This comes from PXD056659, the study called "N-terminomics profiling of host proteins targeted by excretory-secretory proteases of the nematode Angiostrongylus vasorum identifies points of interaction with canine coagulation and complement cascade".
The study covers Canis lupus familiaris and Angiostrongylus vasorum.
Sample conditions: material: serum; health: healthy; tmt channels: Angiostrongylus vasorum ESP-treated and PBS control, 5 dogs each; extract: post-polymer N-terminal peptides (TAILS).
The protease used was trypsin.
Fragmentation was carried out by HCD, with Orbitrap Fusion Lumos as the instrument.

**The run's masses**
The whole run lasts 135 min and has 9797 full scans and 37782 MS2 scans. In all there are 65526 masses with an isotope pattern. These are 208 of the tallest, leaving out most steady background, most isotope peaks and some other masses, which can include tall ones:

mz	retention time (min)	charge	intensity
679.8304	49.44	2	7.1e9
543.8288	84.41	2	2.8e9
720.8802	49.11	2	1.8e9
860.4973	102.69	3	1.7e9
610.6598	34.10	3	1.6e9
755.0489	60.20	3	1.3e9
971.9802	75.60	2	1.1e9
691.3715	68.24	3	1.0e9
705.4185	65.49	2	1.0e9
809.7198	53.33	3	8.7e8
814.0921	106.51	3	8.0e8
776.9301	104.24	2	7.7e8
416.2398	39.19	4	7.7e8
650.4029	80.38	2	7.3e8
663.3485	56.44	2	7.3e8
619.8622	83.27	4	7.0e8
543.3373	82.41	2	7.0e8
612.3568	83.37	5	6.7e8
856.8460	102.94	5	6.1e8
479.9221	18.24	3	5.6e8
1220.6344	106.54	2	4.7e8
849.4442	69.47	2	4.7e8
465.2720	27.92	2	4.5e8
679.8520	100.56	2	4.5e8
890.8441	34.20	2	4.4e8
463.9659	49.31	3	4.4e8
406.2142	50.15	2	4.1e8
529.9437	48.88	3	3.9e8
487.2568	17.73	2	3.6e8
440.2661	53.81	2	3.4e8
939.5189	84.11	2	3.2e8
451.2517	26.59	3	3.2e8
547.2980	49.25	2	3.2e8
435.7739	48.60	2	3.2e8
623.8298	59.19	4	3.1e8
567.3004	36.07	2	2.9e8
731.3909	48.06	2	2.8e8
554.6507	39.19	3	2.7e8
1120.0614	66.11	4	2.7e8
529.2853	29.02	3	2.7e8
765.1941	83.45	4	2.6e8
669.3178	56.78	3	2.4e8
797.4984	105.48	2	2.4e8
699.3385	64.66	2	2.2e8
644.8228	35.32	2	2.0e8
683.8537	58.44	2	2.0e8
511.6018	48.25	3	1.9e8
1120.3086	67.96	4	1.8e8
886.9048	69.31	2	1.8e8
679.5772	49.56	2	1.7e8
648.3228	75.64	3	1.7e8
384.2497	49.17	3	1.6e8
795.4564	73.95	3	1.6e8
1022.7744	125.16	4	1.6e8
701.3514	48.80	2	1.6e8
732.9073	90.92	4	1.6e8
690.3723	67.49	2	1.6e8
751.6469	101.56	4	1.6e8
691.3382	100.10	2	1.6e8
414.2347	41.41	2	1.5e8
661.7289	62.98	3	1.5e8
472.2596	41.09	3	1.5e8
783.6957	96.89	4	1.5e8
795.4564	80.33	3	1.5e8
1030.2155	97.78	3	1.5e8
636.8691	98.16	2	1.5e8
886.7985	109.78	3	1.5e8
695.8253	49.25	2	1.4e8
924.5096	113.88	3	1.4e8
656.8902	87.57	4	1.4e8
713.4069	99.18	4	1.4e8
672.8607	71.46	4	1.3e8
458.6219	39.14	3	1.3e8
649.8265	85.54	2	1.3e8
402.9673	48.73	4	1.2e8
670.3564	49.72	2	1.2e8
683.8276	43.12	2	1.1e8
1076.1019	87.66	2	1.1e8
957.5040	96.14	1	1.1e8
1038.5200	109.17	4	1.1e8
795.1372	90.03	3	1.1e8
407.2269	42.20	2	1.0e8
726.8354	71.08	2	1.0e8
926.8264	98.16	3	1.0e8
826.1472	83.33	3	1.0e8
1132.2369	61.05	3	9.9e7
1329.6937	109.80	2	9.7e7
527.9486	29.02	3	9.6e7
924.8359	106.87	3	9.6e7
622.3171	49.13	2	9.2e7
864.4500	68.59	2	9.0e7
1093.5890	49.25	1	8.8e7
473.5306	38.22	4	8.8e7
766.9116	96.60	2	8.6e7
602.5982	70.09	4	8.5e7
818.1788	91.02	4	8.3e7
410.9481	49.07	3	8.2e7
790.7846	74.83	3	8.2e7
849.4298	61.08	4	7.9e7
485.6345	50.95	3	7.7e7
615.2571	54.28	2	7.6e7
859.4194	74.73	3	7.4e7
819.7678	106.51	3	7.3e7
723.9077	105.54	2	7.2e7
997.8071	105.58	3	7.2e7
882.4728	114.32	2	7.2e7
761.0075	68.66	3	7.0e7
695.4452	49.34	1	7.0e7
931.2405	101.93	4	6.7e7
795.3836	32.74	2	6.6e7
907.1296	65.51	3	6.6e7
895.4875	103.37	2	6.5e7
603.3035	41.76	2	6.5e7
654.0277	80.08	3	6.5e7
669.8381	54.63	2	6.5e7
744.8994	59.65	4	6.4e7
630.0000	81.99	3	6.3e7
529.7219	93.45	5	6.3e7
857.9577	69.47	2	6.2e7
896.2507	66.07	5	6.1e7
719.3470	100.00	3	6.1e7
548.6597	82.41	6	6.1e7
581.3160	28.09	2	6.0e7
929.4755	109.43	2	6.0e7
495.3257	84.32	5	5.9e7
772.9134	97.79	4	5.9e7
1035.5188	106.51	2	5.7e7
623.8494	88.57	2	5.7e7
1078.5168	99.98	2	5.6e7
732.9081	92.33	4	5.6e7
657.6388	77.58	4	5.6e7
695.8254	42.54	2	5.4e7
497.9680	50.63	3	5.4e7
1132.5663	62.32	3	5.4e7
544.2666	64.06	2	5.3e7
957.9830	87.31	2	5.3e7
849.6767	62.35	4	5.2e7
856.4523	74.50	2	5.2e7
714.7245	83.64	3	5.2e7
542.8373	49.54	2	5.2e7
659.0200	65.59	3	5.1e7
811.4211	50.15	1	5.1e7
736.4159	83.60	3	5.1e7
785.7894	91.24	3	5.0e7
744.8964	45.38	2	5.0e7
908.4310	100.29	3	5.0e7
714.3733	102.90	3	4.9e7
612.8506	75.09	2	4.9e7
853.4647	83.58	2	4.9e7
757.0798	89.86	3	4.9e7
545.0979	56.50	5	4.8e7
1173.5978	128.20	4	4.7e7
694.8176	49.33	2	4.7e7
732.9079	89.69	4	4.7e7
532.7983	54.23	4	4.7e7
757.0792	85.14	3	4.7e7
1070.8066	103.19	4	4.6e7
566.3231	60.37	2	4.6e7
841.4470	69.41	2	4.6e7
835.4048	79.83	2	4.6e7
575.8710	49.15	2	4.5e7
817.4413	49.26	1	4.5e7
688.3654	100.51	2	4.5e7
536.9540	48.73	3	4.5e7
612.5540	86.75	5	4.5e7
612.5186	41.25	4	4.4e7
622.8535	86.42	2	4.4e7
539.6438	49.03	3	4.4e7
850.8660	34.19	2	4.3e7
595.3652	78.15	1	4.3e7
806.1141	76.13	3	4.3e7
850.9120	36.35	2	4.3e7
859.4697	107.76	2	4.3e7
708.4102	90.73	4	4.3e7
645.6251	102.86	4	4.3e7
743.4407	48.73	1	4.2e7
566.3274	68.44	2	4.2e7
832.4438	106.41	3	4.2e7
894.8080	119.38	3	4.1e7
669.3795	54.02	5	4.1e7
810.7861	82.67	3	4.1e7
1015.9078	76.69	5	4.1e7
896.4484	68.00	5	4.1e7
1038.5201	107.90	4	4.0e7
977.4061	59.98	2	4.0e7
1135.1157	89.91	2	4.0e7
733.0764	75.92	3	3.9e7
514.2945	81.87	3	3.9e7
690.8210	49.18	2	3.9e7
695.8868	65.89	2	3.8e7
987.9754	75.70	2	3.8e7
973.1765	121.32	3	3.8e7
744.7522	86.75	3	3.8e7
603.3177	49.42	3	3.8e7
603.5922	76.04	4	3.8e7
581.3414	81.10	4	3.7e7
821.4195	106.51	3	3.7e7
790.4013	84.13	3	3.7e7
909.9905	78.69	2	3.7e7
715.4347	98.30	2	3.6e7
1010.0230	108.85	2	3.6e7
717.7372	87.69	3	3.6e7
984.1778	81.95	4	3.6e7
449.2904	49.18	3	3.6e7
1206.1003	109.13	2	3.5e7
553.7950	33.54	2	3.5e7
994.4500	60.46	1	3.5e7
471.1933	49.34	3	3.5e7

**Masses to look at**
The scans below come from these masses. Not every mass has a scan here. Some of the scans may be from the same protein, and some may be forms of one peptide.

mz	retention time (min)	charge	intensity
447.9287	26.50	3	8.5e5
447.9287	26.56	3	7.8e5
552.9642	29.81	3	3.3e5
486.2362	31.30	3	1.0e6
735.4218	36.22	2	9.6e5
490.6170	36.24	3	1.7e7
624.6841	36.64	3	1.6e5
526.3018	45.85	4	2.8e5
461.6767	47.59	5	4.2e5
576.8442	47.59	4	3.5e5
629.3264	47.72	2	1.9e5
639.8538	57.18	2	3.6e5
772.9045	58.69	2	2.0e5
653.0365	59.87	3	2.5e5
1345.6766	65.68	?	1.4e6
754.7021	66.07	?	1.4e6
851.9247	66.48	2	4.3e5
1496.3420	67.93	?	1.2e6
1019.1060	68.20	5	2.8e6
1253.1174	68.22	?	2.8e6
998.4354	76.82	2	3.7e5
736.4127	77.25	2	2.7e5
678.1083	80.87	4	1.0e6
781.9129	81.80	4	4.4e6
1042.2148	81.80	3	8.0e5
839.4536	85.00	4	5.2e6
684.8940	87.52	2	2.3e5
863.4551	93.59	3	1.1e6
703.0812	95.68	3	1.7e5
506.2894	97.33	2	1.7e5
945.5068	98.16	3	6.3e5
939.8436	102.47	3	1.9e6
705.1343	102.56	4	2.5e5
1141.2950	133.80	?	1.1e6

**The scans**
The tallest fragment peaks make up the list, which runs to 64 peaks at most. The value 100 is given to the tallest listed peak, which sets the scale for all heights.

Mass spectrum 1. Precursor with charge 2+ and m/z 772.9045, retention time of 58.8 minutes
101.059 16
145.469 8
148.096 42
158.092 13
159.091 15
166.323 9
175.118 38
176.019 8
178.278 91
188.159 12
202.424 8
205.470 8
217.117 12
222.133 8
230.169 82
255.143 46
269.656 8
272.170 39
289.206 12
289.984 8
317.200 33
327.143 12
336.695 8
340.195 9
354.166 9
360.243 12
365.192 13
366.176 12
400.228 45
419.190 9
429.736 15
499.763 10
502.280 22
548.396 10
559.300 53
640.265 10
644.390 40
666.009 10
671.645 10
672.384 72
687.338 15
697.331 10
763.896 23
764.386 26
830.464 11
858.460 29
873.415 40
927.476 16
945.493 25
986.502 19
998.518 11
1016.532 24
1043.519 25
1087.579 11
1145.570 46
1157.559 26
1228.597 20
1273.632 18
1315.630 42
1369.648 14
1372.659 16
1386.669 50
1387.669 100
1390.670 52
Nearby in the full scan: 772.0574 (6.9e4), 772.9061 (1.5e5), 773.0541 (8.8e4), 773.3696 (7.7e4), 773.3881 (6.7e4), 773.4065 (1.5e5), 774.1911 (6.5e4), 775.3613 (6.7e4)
Ion assignments: y1 = 175.12, y2 = 272.17, y3 = 400.23, y6 = 687.34, y7 = 873.42, y8 = 986.50, y9 = 1043.52, y10 = 1157.56, y11 = 1228.60, b1 = 317.20, b3 = 502.28, b4 = 559.30, b5 = 672.38, b6 = 858.46, b7 = 945.49, b8 = 1016.53, b9 = 1145.57, b10 = 1273.63, y1-NH3 = 158.09, y2-NH3 = 255.14, b7-H2O = 927.48, b8-H2O = 998.52, a1 = 289.21, a2 = 360.24, a5 = 644.39, a6 = 830.46, parent-H2O²⁺ = 763.90, parent-NH3²⁺ = 764.39, imm(W) = 159.09, whole tag = 230.17
Plausible peptides:
1. [TMT6plex]-SANGIWSAEQPR, 99%

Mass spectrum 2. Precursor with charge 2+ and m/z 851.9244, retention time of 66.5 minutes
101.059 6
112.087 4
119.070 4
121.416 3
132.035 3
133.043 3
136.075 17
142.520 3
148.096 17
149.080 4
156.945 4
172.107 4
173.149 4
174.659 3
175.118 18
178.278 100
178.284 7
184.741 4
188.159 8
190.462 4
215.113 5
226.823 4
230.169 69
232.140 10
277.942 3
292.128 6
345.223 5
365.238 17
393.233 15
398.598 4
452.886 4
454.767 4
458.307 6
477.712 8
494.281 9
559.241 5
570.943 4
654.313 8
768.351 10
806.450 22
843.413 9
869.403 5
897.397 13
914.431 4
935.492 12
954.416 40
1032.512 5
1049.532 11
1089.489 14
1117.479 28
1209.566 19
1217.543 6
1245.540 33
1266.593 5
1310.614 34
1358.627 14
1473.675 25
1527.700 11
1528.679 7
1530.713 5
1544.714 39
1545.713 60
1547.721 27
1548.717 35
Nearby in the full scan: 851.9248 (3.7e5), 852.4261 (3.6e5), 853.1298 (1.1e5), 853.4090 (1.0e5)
Ion assignments: y1 = 175.12, y2 = 232.14, y3 = 345.22, y4 = 458.31, y7 = 806.45, y8 = 935.49, y9 = 1049.53, y10 = 1209.57, y11 = 1310.61, b1 = 393.23, b2 = 494.28, b3 = 654.31, b4 = 768.35, b5 = 897.40, b6 = 954.42, b7 = 1117.48, b8 = 1245.54, b9 = 1358.63, y2-NH3 = 215.11, y9-NH3 = 1032.51, a1 = 365.24, a5 = 869.40, a7 = 1089.49, a8 = 1217.54, parent-NH3²⁺ = 843.41, int(YQ) = 292.13, imm(R-NH3) = 112.09, imm(C(cam)) = 133.04, imm(Y) = 136.08, whole tag = 230.17
Plausible peptides:
1. [TMT6plex]-YTC[Carbamidomethyl]NEGYQLIGR, 99%

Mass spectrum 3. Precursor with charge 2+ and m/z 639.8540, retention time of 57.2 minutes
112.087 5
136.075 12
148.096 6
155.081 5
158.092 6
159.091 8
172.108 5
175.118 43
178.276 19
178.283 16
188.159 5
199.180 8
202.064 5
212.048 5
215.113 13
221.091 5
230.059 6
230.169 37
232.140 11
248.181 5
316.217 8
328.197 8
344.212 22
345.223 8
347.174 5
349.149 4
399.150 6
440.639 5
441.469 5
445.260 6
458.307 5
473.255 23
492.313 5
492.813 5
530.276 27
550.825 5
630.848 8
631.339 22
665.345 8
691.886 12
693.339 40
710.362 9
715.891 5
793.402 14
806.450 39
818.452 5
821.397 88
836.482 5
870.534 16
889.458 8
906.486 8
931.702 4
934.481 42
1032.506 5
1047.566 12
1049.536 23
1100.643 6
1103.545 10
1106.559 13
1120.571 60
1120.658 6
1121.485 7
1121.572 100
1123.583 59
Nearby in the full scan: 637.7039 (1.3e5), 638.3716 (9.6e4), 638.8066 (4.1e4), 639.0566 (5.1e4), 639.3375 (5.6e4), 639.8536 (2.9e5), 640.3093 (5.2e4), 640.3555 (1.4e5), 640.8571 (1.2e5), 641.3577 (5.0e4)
Against scan 2, the neutral mass is about 424.14 Da lighter. Recurring here: that scan's y1, y2, y3, y4 and y7. Shifted by that mass: that scan's b4 to 344.21 (b1 here), b5 to 473.26 (b2 here), b6 to 530.28 (b3 here), b7 to 693.34 (b4 here), b8 to 821.40 (b5 here).
Ion assignments: y1 = 175.12, y2 = 232.14, y3 = 345.22, y4 = 458.31, y7 = 806.45, b1 = 344.21, b2 = 473.26, b3 = 530.28, b4 = 693.34, b5 = 821.40, b6 = 934.48, b7 = 1047.57, y1-NH3 = 158.09, y2-NH3 = 215.11, y3-NH3 = 328.20, a1 = 316.22, a2 = 445.26, a4 = 665.35, a5 = 793.40, a6 = 906.49, parent-H2O²⁺ = 630.85, parent-NH3²⁺ = 631.34, int(GY) = 221.09, int(GYQ) = 349.15, imm(R-NH3) = 112.09, imm(Y) = 136.08, whole tag = 230.17
Plausible peptides:
1. [TMT6plex]-NEGYQLIGR, 99%

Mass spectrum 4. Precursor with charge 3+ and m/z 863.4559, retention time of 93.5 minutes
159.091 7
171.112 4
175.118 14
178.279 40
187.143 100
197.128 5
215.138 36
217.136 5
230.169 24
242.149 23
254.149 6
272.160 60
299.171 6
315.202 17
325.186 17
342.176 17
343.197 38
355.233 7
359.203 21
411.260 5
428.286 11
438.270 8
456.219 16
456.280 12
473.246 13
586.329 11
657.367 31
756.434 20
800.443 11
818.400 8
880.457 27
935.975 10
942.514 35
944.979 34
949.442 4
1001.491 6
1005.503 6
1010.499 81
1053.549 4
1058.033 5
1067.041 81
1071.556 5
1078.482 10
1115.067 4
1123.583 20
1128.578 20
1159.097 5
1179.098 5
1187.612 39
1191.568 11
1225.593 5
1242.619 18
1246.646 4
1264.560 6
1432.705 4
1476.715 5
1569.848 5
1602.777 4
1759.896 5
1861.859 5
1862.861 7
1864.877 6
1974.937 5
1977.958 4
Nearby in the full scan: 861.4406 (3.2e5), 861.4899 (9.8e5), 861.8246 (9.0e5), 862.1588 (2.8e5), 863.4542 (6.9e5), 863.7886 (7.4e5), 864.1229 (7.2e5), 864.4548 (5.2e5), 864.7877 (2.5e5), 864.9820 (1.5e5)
Ion assignments: y1 = 175.12, y3 = 359.20, y4 = 473.25, y5 = 586.33, y6 = 657.37, y7 = 756.43, y8 = 942.51, y9 = 1071.56, y10 = 1128.58, y11 = 1242.62, y12²⁺ = 800.44, y13 = 1759.90, y13²⁺ = 880.46, y14²⁺ = 944.98, y15²⁺ = 1010.50, y16²⁺ = 1067.04, y17²⁺ = 1123.58, y18²⁺ = 1159.10, y19²⁺ = 1187.61, b2 = 215.14, b3 = 272.16, b4 = 343.20, b5 = 456.28, y3-NH3 = 342.18, y4-NH3 = 456.22, y9-H2O = 1053.55, y11-NH3 = 1225.59, y14-H2O²⁺ = 935.98, y15-H2O²⁺ = 1001.49, y16-H2O²⁺ = 1058.03, y17-NH3²⁺ = 1115.07, y19-NH3²⁺ = 1179.10, b2-H2O = 197.13, b3-H2O = 254.15, b4-H2O = 325.19, b5-H2O = 438.27, a2 = 187.14, a4 = 315.20, a5 = 428.29, int(LG) = 171.11, int(LGA) = 242.15, int(ALN) = 299.17, int(LGAI) = 355.23, imm(W) = 159.09, whole tag = 230.17
Plausible peptides:
1. TLGAIIMEC[Carbamidomethyl]K[TMT6plex]NGEWVALNPSR, 99%

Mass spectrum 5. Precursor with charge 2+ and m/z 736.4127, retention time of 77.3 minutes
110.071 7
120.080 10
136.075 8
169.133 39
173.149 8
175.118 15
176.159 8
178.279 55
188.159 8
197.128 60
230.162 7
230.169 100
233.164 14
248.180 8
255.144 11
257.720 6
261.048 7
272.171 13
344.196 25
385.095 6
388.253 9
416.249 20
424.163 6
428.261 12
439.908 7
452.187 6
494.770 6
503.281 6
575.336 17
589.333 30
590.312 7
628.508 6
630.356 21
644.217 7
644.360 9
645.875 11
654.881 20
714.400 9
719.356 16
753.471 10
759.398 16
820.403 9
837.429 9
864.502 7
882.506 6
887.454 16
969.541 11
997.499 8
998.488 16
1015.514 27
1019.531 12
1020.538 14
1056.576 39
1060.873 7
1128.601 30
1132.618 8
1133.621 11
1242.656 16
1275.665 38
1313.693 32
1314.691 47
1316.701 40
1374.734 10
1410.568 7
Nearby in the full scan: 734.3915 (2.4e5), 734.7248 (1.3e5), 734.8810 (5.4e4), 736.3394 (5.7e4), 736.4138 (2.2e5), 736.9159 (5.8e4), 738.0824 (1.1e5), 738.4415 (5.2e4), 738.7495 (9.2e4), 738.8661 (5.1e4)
Ion assignments: y4 = 753.47, y5 = 882.51, y6 = 969.54, y7 = 1056.58, b1 = 416.25, b2 = 503.28, b3 = 590.31, b4 = 719.36, b5 = 820.40, b6²⁺ = 589.33, b7²⁺ = 645.88, y5-H2O = 864.50, a1 = 388.25, imm(Y) = 136.08, whole tag = 230.17
Plausible peptides:
1. [TMT6plex]-WSSETK[TMT6plex]LY, 99%

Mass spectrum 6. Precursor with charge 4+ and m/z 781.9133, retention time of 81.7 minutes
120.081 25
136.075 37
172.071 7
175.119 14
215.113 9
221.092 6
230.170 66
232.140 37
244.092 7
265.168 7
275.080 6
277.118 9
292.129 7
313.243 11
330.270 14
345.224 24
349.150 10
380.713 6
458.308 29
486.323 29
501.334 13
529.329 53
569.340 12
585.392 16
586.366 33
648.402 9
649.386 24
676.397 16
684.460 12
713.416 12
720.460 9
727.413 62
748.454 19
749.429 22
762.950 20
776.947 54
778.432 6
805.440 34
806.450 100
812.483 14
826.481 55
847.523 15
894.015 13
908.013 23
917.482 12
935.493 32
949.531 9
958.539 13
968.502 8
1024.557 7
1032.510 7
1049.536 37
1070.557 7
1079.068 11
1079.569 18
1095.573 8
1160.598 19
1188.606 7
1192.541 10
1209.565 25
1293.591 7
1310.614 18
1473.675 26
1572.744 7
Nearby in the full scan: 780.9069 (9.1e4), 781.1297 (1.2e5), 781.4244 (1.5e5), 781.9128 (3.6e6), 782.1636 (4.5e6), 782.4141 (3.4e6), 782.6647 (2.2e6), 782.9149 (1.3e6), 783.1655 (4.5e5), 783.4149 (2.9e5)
Against scan 2, this peptide measures about 1421.79 Da heavier. The peaks in common include scan 2's y2, y3, y4, y7, y8, y9, y10 and y11.
Ion assignments: y1 = 175.12, y2 = 232.14, y3 = 345.22, y4 = 458.31, y5 = 586.37, y6 = 749.43, y7 = 806.45, y8 = 935.49, y9 = 1049.54, y10 = 1209.57, y11 = 1310.61, y12 = 1473.68, y13 = 1572.74, y17²⁺ = 1079.07, y18²⁺ = 1160.60, b2 = 172.07, b3 = 529.33, b3²⁺ = 265.17, b4 = 676.40, b5 = 805.44, b6 = 968.50, b9²⁺ = 727.41, b10²⁺ = 776.95, b11²⁺ = 826.48, b12²⁺ = 908.01, b13²⁺ = 958.54, b15²⁺ = 1095.57, b17²⁺ = 1188.61, y2-NH3 = 215.11, y5-NH3 = 569.34, y8-H2O = 917.48, y9-NH3 = 1032.51, y10-NH3 = 1192.54, y11-NH3 = 1293.59, y17-NH3²⁺ = 1070.56, b13-H2O²⁺ = 949.53, a3 = 501.33, a4 = 648.40, int(YG) = 221.09, int(NE) = 244.09, int(C[Carbamidomethyl]N) = 275.08, int(FE) = 277.12, int(YQ) = 292.13, int(GYQ) = 349.15, int(GAK[TMT6plex]) = 486.32, int(GAK[TMT6plex]V) = 585.39, int(YGAK[TMT6plex]) = 649.39, imm(F) = 120.08, imm(Y) = 136.08, whole tag = 230.17, y17²⁺ iso1 = 1079.57
Plausible peptides:
1. GNK[TMT6plex]FEYGAK[TMT6plex]VVYTC[Carbamidomethyl]NEGYQLIGR, 99%

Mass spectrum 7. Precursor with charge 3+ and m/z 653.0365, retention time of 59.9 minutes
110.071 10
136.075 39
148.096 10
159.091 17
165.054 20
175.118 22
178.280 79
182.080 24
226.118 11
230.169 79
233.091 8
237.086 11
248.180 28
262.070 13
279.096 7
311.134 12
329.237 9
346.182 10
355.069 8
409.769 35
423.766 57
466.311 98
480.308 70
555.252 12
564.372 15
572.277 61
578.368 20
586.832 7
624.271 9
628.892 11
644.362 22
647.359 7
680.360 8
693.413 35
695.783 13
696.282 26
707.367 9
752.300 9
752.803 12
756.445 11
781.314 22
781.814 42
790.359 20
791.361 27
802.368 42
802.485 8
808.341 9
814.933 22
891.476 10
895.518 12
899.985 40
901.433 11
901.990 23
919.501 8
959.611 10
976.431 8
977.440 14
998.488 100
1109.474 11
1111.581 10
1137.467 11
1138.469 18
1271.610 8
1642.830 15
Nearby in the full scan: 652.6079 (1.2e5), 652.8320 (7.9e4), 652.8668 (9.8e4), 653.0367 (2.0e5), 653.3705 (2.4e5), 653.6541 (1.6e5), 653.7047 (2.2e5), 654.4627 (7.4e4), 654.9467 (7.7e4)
Ion assignments: y1 = 175.12, y3 = 346.18, y5 = 572.28, y7 = 802.37, y8 = 901.43, y9 = 998.49, y10 = 1111.58, y11 = 1271.61, y12²⁺ = 814.93, b1 = 329.24, b3²⁺ = 423.77, b4 = 959.61, b4²⁺ = 480.31, b6²⁺ = 578.37, b7²⁺ = 628.89, b8²⁺ = 693.41, y5-NH3 = 555.25, parent-NH3³⁺ = 647.36, whole tag = 230.17
Plausible peptides:
1. [TMT6plex]-VK[TMT6plex]C[Carbamidomethyl]LPVTEPENGR, 99%

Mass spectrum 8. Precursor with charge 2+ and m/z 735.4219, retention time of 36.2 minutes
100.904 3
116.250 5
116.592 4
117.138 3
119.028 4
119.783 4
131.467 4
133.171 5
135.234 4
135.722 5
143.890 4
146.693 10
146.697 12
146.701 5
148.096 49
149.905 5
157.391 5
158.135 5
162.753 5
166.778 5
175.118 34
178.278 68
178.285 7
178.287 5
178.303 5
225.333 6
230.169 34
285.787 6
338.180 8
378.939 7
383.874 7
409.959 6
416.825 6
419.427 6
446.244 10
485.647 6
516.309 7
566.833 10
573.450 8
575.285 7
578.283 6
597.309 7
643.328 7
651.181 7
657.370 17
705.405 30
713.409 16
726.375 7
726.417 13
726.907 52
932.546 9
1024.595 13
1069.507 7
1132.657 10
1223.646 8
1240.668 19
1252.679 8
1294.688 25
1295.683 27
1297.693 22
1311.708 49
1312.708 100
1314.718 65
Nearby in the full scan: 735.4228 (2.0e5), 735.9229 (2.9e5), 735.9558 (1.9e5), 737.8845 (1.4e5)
Ion assignments: y1 = 175.12, y2 = 338.18, y6 = 1024.60, b2 = 446.24, b3 = 575.29, b4 = 932.55, b5²⁺ = 516.31, b6 = 1132.66, b6²⁺ = 566.83, parent-H2O²⁺ = 726.42, parent-NH3²⁺ = 726.91, whole tag = 230.17
Plausible peptides:
1. [TMT6plex]-SEEK[TMT6plex]VTYR, 95%

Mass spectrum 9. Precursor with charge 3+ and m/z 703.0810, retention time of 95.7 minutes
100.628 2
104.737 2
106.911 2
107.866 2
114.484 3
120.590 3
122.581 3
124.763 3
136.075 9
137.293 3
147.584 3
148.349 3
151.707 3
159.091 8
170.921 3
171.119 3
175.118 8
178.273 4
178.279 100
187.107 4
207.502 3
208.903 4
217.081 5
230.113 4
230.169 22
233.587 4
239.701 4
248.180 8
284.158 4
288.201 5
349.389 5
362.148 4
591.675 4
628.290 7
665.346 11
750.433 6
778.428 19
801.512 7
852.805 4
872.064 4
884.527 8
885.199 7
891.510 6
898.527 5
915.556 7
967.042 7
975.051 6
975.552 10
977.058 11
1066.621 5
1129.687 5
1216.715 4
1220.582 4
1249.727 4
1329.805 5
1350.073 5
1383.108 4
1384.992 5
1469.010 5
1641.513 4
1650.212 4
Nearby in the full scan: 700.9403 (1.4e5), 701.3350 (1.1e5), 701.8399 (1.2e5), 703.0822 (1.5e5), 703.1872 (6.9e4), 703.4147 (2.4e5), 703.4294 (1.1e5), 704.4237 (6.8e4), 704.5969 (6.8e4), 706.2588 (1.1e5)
Ion assignments: y1 = 175.12, y5 = 801.51, y6 = 915.56, y8 = 1129.69, y9 = 1216.72, y10 = 1329.81, b4 = 665.35, b5 = 778.43, b6 = 891.51, y6-NH3 = 898.53, a5 = 750.43, whole tag = 230.17
Plausible peptides:
1. [TMT6plex]-SFSNIISTLNPTAK[TMT6plex]R, 99%

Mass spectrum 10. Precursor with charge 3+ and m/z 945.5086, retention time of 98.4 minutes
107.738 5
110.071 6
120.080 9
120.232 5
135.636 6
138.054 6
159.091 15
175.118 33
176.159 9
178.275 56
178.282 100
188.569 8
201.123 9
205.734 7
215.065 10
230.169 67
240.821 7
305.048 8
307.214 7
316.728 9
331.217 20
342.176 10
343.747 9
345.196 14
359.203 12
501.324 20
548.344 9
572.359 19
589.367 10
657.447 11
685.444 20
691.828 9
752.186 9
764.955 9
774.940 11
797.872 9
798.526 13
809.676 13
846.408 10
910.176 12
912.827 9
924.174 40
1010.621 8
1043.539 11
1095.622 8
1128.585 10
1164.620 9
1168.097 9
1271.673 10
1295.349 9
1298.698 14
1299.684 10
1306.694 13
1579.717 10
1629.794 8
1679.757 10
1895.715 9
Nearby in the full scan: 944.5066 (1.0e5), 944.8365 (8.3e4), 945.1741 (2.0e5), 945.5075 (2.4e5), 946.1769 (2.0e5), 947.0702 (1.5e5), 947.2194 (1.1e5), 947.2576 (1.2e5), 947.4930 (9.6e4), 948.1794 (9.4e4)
Ion assignments: y1 = 175.12, y3 = 359.20, y10 = 1128.59, b1 = 331.22, b3 = 501.32, b4 = 572.36, b5 = 685.44, b6 = 798.53, y3-NH3 = 342.18, a5 = 657.45, imm(W) = 159.09, whole tag = 230.17
Plausible peptides:
1. [TMT6plex]-TLGAIIM[Oxidation]EC[Carbamidomethyl]K[TMT6plex]NGEWVALNPSR at M+1, 85%
2. anything else, 15%

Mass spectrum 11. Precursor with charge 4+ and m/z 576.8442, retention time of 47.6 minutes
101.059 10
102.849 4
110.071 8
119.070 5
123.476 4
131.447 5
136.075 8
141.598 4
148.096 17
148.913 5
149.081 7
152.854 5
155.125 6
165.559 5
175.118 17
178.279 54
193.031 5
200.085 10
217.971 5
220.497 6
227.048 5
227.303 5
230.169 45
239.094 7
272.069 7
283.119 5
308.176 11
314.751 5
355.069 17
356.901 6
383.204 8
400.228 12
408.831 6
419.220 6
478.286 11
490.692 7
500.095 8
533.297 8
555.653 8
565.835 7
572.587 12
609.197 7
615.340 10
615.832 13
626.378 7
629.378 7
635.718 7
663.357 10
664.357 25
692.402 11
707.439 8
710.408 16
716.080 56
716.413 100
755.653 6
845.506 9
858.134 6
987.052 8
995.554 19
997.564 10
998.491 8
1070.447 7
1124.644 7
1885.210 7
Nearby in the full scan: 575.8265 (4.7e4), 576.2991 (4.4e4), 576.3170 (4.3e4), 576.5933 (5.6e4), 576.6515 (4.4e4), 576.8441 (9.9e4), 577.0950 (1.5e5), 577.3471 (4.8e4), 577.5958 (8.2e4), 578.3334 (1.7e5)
Ion assignments: y1 = 175.12, y3 = 400.23, y8²⁺ = 707.44, y10²⁺ = 845.51, b2 = 478.29, b3 = 615.34, b3²⁺ = 308.18, b8²⁺ = 710.41, b10³⁺ = 635.72, y3-NH3 = 383.20, parent-NH3⁴⁺ = 572.59, imm(H) = 110.07, imm(Y) = 136.08, whole tag = 230.17
Plausible peptides:
1. [TMT6plex]-TFHYLK[TMT6plex]NGQK[TMT6plex]PQR, 99%

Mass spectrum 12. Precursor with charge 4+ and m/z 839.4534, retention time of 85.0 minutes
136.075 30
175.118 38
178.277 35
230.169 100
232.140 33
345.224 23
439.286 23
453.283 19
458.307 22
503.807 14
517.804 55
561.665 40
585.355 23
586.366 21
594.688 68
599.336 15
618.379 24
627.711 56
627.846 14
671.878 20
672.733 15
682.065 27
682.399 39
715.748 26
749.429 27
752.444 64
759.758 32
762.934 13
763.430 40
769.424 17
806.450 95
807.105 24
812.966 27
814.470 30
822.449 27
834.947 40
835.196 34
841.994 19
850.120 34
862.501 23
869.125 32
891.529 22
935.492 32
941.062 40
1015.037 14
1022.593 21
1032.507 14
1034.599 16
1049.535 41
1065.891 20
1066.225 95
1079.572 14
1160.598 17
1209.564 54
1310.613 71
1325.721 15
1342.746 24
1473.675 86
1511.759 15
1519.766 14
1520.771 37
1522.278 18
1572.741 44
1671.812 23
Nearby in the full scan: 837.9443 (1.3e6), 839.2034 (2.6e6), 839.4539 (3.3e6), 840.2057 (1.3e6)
Ion assignments: y1 = 175.12, y2 = 232.14, y3 = 345.22, y4 = 458.31, y5 = 586.37, y6 = 749.43, y7 = 806.45, y8 = 935.49, y9 = 1049.54, y10 = 1209.56, y11 = 1310.61, y12 = 1473.68, y13 = 1572.74, y14 = 1671.81, y15²⁺ = 1015.04, y18²⁺ = 1160.60, b4²⁺ = 453.28, b5 = 1034.60, b5²⁺ = 517.80, b6²⁺ = 599.34, b7²⁺ = 627.85, b8 = 1325.72, b9²⁺ = 841.99, b9³⁺ = 561.67, b10²⁺ = 891.53, b10³⁺ = 594.69, b11²⁺ = 941.06, b11³⁺ = 627.71, b12²⁺ = 1022.59, b12³⁺ = 682.07, b13³⁺ = 715.75, b15³⁺ = 807.11, b16³⁺ = 850.12, b17³⁺ = 869.13, y9-NH3 = 1032.51, parent-NH3⁴⁺ = 834.95, imm(Y) = 136.08, whole tag = 230.17, b12³⁺ iso1 = 682.40, parent-NH3⁴⁺ iso1 = 835.20
Plausible peptides:
1. [TMT6plex]-GNK[TMT6plex]FEYGAK[TMT6plex]VVYTC[Carbamidomethyl]NEGYQLIGR at M+1, 99%

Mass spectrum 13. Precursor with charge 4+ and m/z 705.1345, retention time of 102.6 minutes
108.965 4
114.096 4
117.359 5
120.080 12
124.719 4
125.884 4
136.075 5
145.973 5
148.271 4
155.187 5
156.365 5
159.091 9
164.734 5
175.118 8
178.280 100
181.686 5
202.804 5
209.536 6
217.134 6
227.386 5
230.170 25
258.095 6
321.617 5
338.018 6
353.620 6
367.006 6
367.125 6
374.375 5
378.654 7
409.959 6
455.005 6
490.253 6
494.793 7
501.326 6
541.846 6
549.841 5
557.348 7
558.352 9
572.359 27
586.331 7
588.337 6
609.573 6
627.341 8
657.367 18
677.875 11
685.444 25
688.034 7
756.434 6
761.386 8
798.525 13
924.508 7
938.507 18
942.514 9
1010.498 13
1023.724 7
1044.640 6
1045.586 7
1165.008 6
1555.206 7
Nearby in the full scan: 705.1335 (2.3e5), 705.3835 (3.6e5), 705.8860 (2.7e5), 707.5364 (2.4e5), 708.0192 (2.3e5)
Relative to scan 4, this peptide measures about 229.16 Da heavier. The peaks in common include scan 4's y1, y5, y6, y7, y8 and y15²⁺. Moved by the same mass: scan 4's b3 to 501.33, b4 to 572.36, b5 to 685.44.
Ion assignments: y1 = 175.12, y5 = 586.33, y6 = 657.37, y7 = 756.43, y8 = 942.51, y15²⁺ = 1010.50, b3 = 501.33, b4 = 572.36, b5 = 685.44, b6 = 798.53, b13²⁺ = 938.51, y8-H2O = 924.51, imm(W) = 159.09, whole tag = 230.17
Plausible peptides:
1. [TMT6plex]-TLGAIIMEC[Carbamidomethyl]K[TMT6plex]NGEWVALNPSR, 90%

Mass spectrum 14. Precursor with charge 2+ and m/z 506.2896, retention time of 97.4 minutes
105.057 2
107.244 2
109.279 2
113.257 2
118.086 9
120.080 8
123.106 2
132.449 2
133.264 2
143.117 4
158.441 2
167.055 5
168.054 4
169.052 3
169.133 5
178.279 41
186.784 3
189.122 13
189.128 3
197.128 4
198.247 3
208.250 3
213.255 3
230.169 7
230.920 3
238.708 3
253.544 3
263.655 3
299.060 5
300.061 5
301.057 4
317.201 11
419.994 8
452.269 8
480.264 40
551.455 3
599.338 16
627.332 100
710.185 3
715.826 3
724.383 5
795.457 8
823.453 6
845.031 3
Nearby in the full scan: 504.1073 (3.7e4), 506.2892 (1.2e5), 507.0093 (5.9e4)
Ion assignments: y1 = 118.09, y2 = 189.12, b1 = 317.20, b2 = 480.26, b3 = 627.33, b4 = 724.38, b5 = 823.45, a2 = 452.27, a3 = 599.34, a5 = 795.46, int(PV-CO) = 169.13, int(PV) = 197.13, imm(F) = 120.08, whole tag = 230.17
Plausible peptides:
1. [TMT6plex]-SYFPVAV, 98%

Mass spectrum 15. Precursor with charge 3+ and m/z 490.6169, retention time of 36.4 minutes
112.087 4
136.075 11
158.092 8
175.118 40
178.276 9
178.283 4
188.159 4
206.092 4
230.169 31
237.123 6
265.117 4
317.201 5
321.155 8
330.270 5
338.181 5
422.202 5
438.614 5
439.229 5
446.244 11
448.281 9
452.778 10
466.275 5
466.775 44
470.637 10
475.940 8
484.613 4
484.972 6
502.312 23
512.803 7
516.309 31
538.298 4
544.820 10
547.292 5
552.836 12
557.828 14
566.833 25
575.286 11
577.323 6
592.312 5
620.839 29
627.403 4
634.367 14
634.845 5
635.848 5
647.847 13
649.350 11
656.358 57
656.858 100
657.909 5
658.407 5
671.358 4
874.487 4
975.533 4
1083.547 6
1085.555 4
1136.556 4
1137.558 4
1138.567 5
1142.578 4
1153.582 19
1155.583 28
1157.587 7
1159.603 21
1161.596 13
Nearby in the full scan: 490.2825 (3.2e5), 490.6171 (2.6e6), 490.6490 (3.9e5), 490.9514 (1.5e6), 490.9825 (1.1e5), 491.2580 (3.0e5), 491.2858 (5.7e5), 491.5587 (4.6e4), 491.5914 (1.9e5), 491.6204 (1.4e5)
Same neutral mass as scan 8, in a different charge state and at about the same time. Recurring here: that scan's b2, b3, b5²⁺, b6²⁺, y1 and y2.
Ion assignments: y1 = 175.12, y2 = 338.18, y3 = 439.23, y4 = 538.30, y5²⁺ = 448.28, y6²⁺ = 512.80, y7²⁺ = 577.32, b1 = 317.20, b2 = 446.24, b3 = 575.29, b4²⁺ = 466.78, b5²⁺ = 516.31, b6²⁺ = 566.83, y1-NH3 = 158.09, y2-NH3 = 321.16, y3-NH3 = 422.20, b6-H2O²⁺ = 557.83, a3 = 547.29, parent-H2O³⁺ = 484.61, imm(R-NH3) = 112.09, imm(Y) = 136.08, whole tag = 230.17
Plausible peptides:
1. [TMT6plex]-SEEK[TMT6plex]VTYR, 99%

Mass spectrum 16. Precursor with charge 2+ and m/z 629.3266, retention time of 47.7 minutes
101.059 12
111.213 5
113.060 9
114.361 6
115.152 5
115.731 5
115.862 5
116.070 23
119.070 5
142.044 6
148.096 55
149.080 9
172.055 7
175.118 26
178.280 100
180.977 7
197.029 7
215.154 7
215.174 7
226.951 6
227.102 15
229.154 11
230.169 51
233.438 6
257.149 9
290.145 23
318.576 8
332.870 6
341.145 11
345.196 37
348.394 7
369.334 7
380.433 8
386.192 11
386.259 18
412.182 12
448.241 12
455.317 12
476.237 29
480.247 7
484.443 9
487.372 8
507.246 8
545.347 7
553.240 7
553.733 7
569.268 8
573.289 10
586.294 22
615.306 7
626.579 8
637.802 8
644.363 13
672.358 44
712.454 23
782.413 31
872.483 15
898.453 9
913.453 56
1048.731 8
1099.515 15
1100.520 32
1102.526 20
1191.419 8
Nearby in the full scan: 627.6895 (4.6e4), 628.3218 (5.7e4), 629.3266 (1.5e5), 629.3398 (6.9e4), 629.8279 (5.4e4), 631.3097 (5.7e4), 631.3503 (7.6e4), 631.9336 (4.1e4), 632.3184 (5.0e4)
Ion assignments: y1 = 175.12, y5 = 586.29, y7 = 782.41, y8 = 913.45, b1 = 345.20, b2 = 476.24, b3 = 573.29, b4 = 672.36, b6 = 898.45, y5-NH3 = 569.27, a2 = 448.24, a4 = 644.36, int(PEN) = 341.15, int(PENA) = 412.18, whole tag = 230.17
Plausible peptides:
1. [TMT6plex]-DMPVPENAR, 99%

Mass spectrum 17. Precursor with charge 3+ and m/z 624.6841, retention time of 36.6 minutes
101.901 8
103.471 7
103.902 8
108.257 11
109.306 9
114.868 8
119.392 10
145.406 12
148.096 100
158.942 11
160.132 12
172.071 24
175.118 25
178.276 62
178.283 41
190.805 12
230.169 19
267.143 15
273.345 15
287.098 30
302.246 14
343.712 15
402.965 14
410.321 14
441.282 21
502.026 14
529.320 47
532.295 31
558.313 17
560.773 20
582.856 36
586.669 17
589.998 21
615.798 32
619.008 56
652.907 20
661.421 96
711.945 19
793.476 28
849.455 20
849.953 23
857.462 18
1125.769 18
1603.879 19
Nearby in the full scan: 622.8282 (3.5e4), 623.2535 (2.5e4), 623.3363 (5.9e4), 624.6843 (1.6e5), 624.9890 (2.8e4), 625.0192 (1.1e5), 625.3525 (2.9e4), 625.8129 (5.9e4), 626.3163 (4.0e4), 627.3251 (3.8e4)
Ion assignments: y1 = 175.12, y7²⁺ = 661.42, y8²⁺ = 711.95, y9²⁺ = 793.48, y9³⁺ = 529.32, y11³⁺ = 586.67, b2 = 172.07, b3 = 287.10, b11²⁺ = 849.46, y7-NH3²⁺ = 652.91, parent-NH3³⁺ = 619.01, whole tag = 230.17, b11²⁺ iso1 = 849.95
Plausible peptides:
1. NGDYTPK[TMT6plex]ATK[TMT6plex]YR, 80%
2. anything else, 20%

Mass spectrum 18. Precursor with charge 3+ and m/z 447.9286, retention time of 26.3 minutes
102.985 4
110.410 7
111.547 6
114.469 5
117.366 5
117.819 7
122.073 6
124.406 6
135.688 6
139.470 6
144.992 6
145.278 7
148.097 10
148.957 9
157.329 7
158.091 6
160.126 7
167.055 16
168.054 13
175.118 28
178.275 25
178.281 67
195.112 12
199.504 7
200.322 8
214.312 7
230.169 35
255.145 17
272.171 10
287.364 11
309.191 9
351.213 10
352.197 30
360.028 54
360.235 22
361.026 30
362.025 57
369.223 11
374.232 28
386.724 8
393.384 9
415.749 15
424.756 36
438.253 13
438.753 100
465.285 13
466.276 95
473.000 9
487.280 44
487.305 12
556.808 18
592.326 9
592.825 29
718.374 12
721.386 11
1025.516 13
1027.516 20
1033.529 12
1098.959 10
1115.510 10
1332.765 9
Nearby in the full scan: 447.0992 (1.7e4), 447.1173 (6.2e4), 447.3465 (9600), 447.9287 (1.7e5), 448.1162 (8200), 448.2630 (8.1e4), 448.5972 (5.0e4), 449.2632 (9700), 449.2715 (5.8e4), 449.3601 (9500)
Ion assignments: y1 = 175.12, y2 = 272.17, y3 = 369.22, y4 = 466.28, b2²⁺ = 374.23, b3²⁺ = 438.75, b4²⁺ = 487.28, y1-NH3 = 158.09, y2-NH3 = 255.15, y3-H2O = 351.21, y3-NH3 = 352.20, whole tag = 230.17
Plausible peptides:
1. [TMT6plex]-C[Carbamidomethyl]K[TMT6plex]EPPPR, 99%

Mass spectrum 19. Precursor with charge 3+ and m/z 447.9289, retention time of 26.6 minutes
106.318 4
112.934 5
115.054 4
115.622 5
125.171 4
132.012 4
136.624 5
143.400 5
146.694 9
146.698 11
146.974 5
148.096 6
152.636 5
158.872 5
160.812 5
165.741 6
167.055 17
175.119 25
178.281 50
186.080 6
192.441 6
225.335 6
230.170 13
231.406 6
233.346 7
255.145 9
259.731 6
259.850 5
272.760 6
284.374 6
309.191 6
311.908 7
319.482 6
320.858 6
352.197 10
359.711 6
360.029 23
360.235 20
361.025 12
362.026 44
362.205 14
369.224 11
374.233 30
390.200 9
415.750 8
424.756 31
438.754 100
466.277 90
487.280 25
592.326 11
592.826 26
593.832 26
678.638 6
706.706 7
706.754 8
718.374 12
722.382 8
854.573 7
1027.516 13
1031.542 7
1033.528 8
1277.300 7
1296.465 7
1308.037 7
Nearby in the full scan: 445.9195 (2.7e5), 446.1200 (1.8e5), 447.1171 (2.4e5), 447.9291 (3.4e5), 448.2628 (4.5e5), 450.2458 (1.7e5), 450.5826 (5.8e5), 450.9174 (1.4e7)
Same precursor as scan 18 and at about the same time. The peaks in common include that scan's b2²⁺, b3²⁺, b4²⁺, y1, y3 and y4.
Ion assignments: y1 = 175.12, y3 = 369.22, y4 = 466.28, b1 = 390.20, b2²⁺ = 374.23, b3²⁺ = 438.75, b4²⁺ = 487.28, y2-NH3 = 255.15, y3-NH3 = 352.20, a1 = 362.21, whole tag = 230.17
Plausible peptides:
1. [TMT6plex]-C[Carbamidomethyl]K[TMT6plex]EPPPR, 95%

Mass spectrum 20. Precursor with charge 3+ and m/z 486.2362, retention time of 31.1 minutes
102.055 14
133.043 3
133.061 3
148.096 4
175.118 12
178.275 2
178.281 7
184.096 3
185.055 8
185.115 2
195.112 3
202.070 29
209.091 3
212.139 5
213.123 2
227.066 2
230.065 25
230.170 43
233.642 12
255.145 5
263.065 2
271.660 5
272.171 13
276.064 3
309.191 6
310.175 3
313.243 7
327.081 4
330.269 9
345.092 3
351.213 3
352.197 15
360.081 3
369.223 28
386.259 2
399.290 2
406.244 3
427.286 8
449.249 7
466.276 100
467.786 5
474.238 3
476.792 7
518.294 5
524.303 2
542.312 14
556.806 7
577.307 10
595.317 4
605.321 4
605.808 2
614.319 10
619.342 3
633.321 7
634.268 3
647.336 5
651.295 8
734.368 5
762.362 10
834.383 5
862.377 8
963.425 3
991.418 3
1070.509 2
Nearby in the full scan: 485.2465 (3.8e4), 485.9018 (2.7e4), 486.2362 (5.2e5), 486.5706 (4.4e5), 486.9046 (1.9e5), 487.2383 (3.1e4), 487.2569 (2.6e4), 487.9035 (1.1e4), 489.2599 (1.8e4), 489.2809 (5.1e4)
Compared with scan 19, this peptide measures about 114.92 Da heavier. The peaks in common include that scan's y1, y3 and y4.
Ion assignments: y1 = 175.12, y2 = 272.17, y3 = 369.22, y3²⁺ = 185.12, y4 = 466.28, y4²⁺ = 233.64, y5 = 595.32, b2 = 474.24, b3 = 634.27, b4 = 862.38, b5 = 991.42, y2-NH3 = 255.15, y3-H2O = 351.21, y3-NH3 = 352.20, y4-NH3 = 449.25, y5-H2O = 577.31, a4 = 834.38, a5 = 963.43, int(PP) = 195.11, int(DC[Carbamidomethyl]) = 276.06, imm(E) = 102.06, imm(C(cam)) = 133.04, whole tag = 230.17
Plausible peptides:
1. [TMT6plex]-EDC[Carbamidomethyl]K[Succinyl]EPPPR, 90%

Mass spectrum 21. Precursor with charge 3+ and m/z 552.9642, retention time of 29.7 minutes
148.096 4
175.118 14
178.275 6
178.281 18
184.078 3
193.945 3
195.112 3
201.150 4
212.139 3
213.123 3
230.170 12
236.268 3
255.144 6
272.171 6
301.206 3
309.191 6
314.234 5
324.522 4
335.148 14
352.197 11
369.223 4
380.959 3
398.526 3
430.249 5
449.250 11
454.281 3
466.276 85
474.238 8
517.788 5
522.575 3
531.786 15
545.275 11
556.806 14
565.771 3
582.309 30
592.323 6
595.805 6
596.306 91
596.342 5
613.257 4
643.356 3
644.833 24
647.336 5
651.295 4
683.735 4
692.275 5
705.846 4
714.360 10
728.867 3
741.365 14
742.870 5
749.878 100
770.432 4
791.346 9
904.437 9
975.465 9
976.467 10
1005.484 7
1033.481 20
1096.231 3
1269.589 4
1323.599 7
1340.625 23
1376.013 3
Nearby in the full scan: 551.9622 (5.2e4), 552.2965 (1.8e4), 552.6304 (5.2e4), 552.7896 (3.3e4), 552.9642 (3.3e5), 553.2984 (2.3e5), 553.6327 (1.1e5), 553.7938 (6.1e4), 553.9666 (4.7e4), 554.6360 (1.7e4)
Compared with scan 19, this peptide measures about 315.11 Da heavier. Shared peaks include scan 19's y1, y3 and y4. Moved by the same mass, divided by the ion's charge: that scan's b2²⁺ to 531.79 (b5²⁺ here), b3²⁺ to 596.31 (b6²⁺ here), b4²⁺ to 644.83 (b7²⁺ here).
Ion assignments: y1 = 175.12, y2 = 272.17, y3 = 369.22, y4 = 466.28, y7²⁺ = 556.81, b1 = 301.21, b2 = 430.25, b3 = 545.28, b5²⁺ = 531.79, b6²⁺ = 596.31, b7²⁺ = 644.83, y2-NH3 = 255.14, y3-NH3 = 352.20, y4-NH3 = 449.25, int(PP) = 195.11, int(C[Carbamidomethyl]K[TMT6plex]E) = 647.34, whole tag = 230.17
Plausible peptides:
1. [TMT6plex]-AEDC[Carbamidomethyl]K[TMT6plex]EPPPR, 99%

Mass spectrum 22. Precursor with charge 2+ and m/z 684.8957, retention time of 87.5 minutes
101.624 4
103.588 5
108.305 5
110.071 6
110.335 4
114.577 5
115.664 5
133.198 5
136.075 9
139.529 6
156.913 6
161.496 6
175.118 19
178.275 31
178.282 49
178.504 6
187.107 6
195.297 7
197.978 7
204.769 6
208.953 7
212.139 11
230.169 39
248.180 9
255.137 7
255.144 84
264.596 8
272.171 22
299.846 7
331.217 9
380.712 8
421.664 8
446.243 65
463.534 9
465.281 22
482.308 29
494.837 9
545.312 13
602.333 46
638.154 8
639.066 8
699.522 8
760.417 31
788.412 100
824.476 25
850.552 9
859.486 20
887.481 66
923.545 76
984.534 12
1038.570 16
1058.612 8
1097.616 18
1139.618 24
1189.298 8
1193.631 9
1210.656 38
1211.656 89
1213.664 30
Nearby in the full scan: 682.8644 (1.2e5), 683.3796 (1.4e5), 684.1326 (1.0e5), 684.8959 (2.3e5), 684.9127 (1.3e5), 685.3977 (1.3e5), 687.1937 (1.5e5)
Ion assignments: y1 = 175.12, y2 = 272.17, y4 = 482.31, y7 = 824.48, y8 = 923.55, y9 = 1038.57, b1 = 331.22, b2 = 446.24, b3 = 545.31, b4 = 602.33, b5 = 788.41, b6 = 887.48, b7 = 984.53, b8 = 1097.62, y2-NH3 = 255.14, y4-NH3 = 465.28, a5 = 760.42, a6 = 859.49, whole tag = 230.17
Plausible peptides:
1. [TMT6plex]-TDVGWVPLPR, 99%

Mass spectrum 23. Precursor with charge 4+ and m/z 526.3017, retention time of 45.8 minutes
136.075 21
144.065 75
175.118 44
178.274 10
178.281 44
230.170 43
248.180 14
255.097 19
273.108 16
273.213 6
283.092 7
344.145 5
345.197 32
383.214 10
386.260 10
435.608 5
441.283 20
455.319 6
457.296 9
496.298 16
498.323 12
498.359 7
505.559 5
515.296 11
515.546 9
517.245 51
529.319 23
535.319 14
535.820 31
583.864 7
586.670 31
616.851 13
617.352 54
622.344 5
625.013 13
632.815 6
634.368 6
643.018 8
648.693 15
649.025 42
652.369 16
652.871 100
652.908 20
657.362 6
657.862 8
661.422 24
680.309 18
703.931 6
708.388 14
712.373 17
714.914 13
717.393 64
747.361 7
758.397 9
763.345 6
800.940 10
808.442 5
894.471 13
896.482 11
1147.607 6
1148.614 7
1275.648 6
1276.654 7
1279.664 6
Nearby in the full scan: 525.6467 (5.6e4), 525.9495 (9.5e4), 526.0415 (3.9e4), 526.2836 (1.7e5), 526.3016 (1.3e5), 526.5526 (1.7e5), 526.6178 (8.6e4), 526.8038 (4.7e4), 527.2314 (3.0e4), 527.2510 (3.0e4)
Ion assignments: y1 = 175.12, y7²⁺ = 661.42, y7³⁺ = 441.28, y9³⁺ = 529.32, y11³⁺ = 586.67, b1 = 345.20, b3 = 517.25, b4 = 680.31, y7-NH3²⁺ = 652.91, b5-H2O = 763.35, imm(Y) = 136.08, whole tag = 230.17
Plausible peptides:
1. [TMT6plex]-N[Deamidated]GDYTPK[TMT6plex]ATK[TMT6plex]YR, 45%
2. anything else, 55%

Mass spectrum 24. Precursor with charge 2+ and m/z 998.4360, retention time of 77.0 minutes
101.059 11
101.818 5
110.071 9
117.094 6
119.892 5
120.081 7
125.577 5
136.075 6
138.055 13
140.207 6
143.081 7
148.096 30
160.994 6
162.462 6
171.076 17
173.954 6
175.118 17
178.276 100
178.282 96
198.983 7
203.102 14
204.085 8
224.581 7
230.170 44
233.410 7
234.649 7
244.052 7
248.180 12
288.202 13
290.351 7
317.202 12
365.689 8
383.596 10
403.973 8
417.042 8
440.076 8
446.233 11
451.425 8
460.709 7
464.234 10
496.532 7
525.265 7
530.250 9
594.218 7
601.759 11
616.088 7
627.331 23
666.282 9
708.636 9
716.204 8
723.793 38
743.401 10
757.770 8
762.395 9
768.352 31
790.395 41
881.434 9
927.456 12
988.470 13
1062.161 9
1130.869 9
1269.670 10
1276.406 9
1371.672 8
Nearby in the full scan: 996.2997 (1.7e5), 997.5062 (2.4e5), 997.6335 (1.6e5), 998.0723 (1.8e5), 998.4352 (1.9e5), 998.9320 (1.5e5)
Ion assignments: y2 = 203.10, b1 = 317.20, b3 = 627.33, b4 = 790.40, b5 = 927.46, b7²⁺ = 601.76, b8²⁺ = 666.28, b9²⁺ = 723.79, imm(H) = 110.07, imm(F) = 120.08, imm(Y) = 136.08, whole tag = 230.17
Plausible peptides:
1. [TMT6plex]-SFYYHC[Carbamidomethyl]DEDFVTPS, 99%

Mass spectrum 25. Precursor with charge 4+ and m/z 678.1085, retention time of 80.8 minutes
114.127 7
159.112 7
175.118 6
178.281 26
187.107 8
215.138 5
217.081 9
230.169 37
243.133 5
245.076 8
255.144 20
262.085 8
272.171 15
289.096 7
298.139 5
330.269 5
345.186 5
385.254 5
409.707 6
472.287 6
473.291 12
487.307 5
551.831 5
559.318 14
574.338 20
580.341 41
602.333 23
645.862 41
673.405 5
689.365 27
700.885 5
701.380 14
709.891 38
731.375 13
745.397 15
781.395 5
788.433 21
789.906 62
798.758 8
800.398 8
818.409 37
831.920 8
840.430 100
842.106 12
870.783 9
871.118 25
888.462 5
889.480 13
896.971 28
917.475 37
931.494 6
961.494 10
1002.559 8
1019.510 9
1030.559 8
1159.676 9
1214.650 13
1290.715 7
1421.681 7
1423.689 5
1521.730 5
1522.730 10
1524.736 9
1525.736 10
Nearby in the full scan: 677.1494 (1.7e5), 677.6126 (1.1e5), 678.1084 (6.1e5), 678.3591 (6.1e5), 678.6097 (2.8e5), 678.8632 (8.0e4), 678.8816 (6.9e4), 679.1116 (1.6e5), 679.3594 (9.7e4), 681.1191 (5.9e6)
Ion assignments: y1 = 175.12, y2 = 272.17, y3 = 385.25, y4 = 472.29, y5 = 559.32, y6 = 745.40, y7²⁺ = 551.83, y8 = 1159.68, y8²⁺ = 580.34, y9 = 1290.72, y9²⁺ = 645.86, y10²⁺ = 709.89, y11²⁺ = 789.91, y12²⁺ = 840.43, y13²⁺ = 896.97, y14²⁺ = 961.49, y16³⁺ = 798.76, y18³⁺ = 870.78, b2 = 187.11, b4 = 673.41, b5 = 788.43, b6 = 917.48, b7 = 1030.56, y2-NH3 = 255.14, y10-H2O²⁺ = 700.89, y10-NH3²⁺ = 701.38, y11-NH3²⁺ = 781.40, y12-NH3²⁺ = 831.92, y13-NH3²⁺ = 888.46, b3-H2O = 298.14, a2 = 159.11, a6 = 889.48, a7 = 1002.56, int(IT) = 215.14, int(SE) = 217.08, int(EI) = 243.13, int(DE) = 245.08, int(TC[Carbamidomethyl]) = 262.09, int(C[Carbamidomethyl]Q) = 289.10, int(K[TMT6plex]D) = 473.29, int(EK[TMT6plex]) = 487.31, int(SEK[TMT6plex]) = 574.34, int(EK[TMT6plex]D) = 602.33, int(SEK[TMT6plex]D) = 689.37, int(EK[TMT6plex]DE) = 731.38, whole tag = 230.17, y18³⁺ iso1 = 871.12
Plausible peptides:
1. VSEK[TMT6plex]DEITC[Carbamidomethyl]QMGK[TMT6plex]WSSLPR, 99%

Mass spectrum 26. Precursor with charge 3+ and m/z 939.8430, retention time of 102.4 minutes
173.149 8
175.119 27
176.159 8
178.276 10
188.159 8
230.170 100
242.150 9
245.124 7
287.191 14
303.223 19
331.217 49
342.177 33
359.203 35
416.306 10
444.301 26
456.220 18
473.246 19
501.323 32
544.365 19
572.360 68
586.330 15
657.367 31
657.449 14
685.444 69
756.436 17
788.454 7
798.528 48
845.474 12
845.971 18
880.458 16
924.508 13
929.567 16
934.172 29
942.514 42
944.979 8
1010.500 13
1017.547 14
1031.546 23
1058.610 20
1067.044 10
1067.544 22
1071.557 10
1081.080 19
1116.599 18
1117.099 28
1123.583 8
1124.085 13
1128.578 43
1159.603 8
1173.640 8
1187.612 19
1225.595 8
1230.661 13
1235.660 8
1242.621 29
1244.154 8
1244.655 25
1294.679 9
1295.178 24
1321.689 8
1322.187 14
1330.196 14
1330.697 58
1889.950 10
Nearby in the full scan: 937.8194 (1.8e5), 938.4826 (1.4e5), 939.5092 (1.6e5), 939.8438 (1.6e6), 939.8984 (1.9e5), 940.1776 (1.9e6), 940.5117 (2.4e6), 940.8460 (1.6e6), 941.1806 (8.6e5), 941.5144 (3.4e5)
Same neutral mass as scan 13, in a different charge state and at about the same time. Recurring here: that scan's b5, b6, y1, y5, y6, y7, y8 and y15²⁺.
Ion assignments: y1 = 175.12, y3 = 359.20, y4 = 473.25, y5 = 586.33, y6 = 657.37, y7 = 756.44, y8 = 942.51, y9 = 1071.56, y10 = 1128.58, y11 = 1242.62, y13²⁺ = 880.46, y14²⁺ = 944.98, y15²⁺ = 1010.50, y16²⁺ = 1067.04, y17²⁺ = 1123.58, y19²⁺ = 1187.61, y20²⁺ = 1244.15, b1 = 331.22, b2 = 444.30, b3 = 501.32, b4 = 572.36, b5 = 685.44, b6 = 798.53, b7 = 929.57, b8 = 1058.61, b10²⁺ = 788.45, b11²⁺ = 845.47, b14²⁺ = 1031.55, b15²⁺ = 1081.08, b16²⁺ = 1116.60, y2-NH3 = 245.12, y3-NH3 = 342.18, y4-NH3 = 456.22, y8-H2O = 924.51, y11-NH3 = 1225.60, a1 = 303.22, a2 = 416.31, a4 = 544.37, a5 = 657.45, parent-NH3³⁺ = 934.17, int(LGA) = 242.15, whole tag = 230.17, b11²⁺ iso1 = 845.97, y16²⁺ iso1 = 1067.54, b16²⁺ iso1 = 1117.10, y17²⁺ iso1 = 1124.09
Plausible peptides:
1. [TMT6plex]-TLGAIIMEC[Carbamidomethyl]K[TMT6plex]NGEWVALNPSR, 99%

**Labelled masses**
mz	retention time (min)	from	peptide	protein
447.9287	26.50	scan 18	[TMT6plex]-C[Carbamidomethyl]K[TMT6plex]EPPPR	CFH
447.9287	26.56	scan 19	[TMT6plex]-C[Carbamidomethyl]K[TMT6plex]EPPPR	CFH
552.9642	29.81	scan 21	[TMT6plex]-AEDC[Carbamidomethyl]K[TMT6plex]EPPPR	CFH
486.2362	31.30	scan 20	[TMT6plex]-EDC[Carbamidomethyl]K[Succinyl]EPPPR	CFH
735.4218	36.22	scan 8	[TMT6plex]-SEEK[TMT6plex]VTYR	CFH
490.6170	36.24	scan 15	[TMT6plex]-SEEK[TMT6plex]VTYR	CFH
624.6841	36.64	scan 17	NGDYTPK[TMT6plex]ATK[TMT6plex]YR (uncertain)	CFH, if the peptide is right
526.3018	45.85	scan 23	[TMT6plex]-N[Deamidated]GDYTPK[TMT6plex]ATK[TMT6plex]YR (only a guess)	CFH, if the peptide is right
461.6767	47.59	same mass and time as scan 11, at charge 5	[TMT6plex]-TFHYLK[TMT6plex]NGQK[TMT6plex]PQR	CFH
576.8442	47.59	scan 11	[TMT6plex]-TFHYLK[TMT6plex]NGQK[TMT6plex]PQR	CFH
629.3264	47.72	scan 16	[TMT6plex]-DMPVPENAR	CFH
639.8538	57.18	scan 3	[TMT6plex]-NEGYQLIGR	CFH
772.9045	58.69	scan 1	[TMT6plex]-SANGIWSAEQPR	CFH
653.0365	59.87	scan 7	[TMT6plex]-VK[TMT6plex]C[Carbamidomethyl]LPVTEPENGR	CFH
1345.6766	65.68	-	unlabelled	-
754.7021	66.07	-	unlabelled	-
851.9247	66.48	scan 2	[TMT6plex]-YTC[Carbamidomethyl]NEGYQLIGR	CFH
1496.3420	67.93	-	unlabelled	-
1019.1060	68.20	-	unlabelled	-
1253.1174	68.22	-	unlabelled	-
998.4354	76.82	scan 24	[TMT6plex]-SFYYHC[Carbamidomethyl]DEDFVTPS	CFH
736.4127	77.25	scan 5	[TMT6plex]-WSSETK[TMT6plex]LY	CFH
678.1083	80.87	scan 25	VSEK[TMT6plex]DEITC[Carbamidomethyl]QMGK[TMT6plex]WSSLPR	CFH
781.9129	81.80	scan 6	GNK[TMT6plex]FEYGAK[TMT6plex]VVYTC[Carbamidomethyl]NEGYQLIGR	CFH
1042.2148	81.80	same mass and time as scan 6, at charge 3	GNK[TMT6plex]FEYGAK[TMT6plex]VVYTC[Carbamidomethyl]NEGYQLIGR	CFH
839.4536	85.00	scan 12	[TMT6plex]-GNK[TMT6plex]FEYGAK[TMT6plex]VVYTC[Carbamidomethyl]NEGYQLIGR at M+1	CFH
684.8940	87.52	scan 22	[TMT6plex]-TDVGWVPLPR	CFH
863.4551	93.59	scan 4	TLGAIIMEC[Carbamidomethyl]K[TMT6plex]NGEWVALNPSR	CFH
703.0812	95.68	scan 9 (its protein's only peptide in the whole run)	[TMT6plex]-SFSNIISTLNPTAK[TMT6plex]R	QPCT (rests on one peptide)
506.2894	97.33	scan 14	[TMT6plex]-SYFPVAV	CFH
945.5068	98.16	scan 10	[TMT6plex]-TLGAIIM[Oxidation]EC[Carbamidomethyl]K[TMT6plex]NGEWVALNPSR at M+1	CFH
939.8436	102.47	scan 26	[TMT6plex]-TLGAIIMEC[Carbamidomethyl]K[TMT6plex]NGEWVALNPSR	CFH
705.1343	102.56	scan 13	[TMT6plex]-TLGAIIMEC[Carbamidomethyl]K[TMT6plex]NGEWVALNPSR	CFH
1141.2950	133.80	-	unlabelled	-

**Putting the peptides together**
- Scans 1, 2, 3, 4, 5, 6, 7, 8, 10, 11, 12, 13, 14, 15, 16, 18, 19, 20, 21, 22, 24, 25 and 26: 17 peptides of Complement factor H (CFH, A0A8C0S2A6, Canis lupus). These scans cover residues 18-27, 58-78, 101-123, 144-156, 193-204, 310-319, 341-347, 350-363, 388-400, 507-515, 911-929, 1015-1022 and 1187-1194 of its 1233 residues. Scans 17 and 23 may belong here too.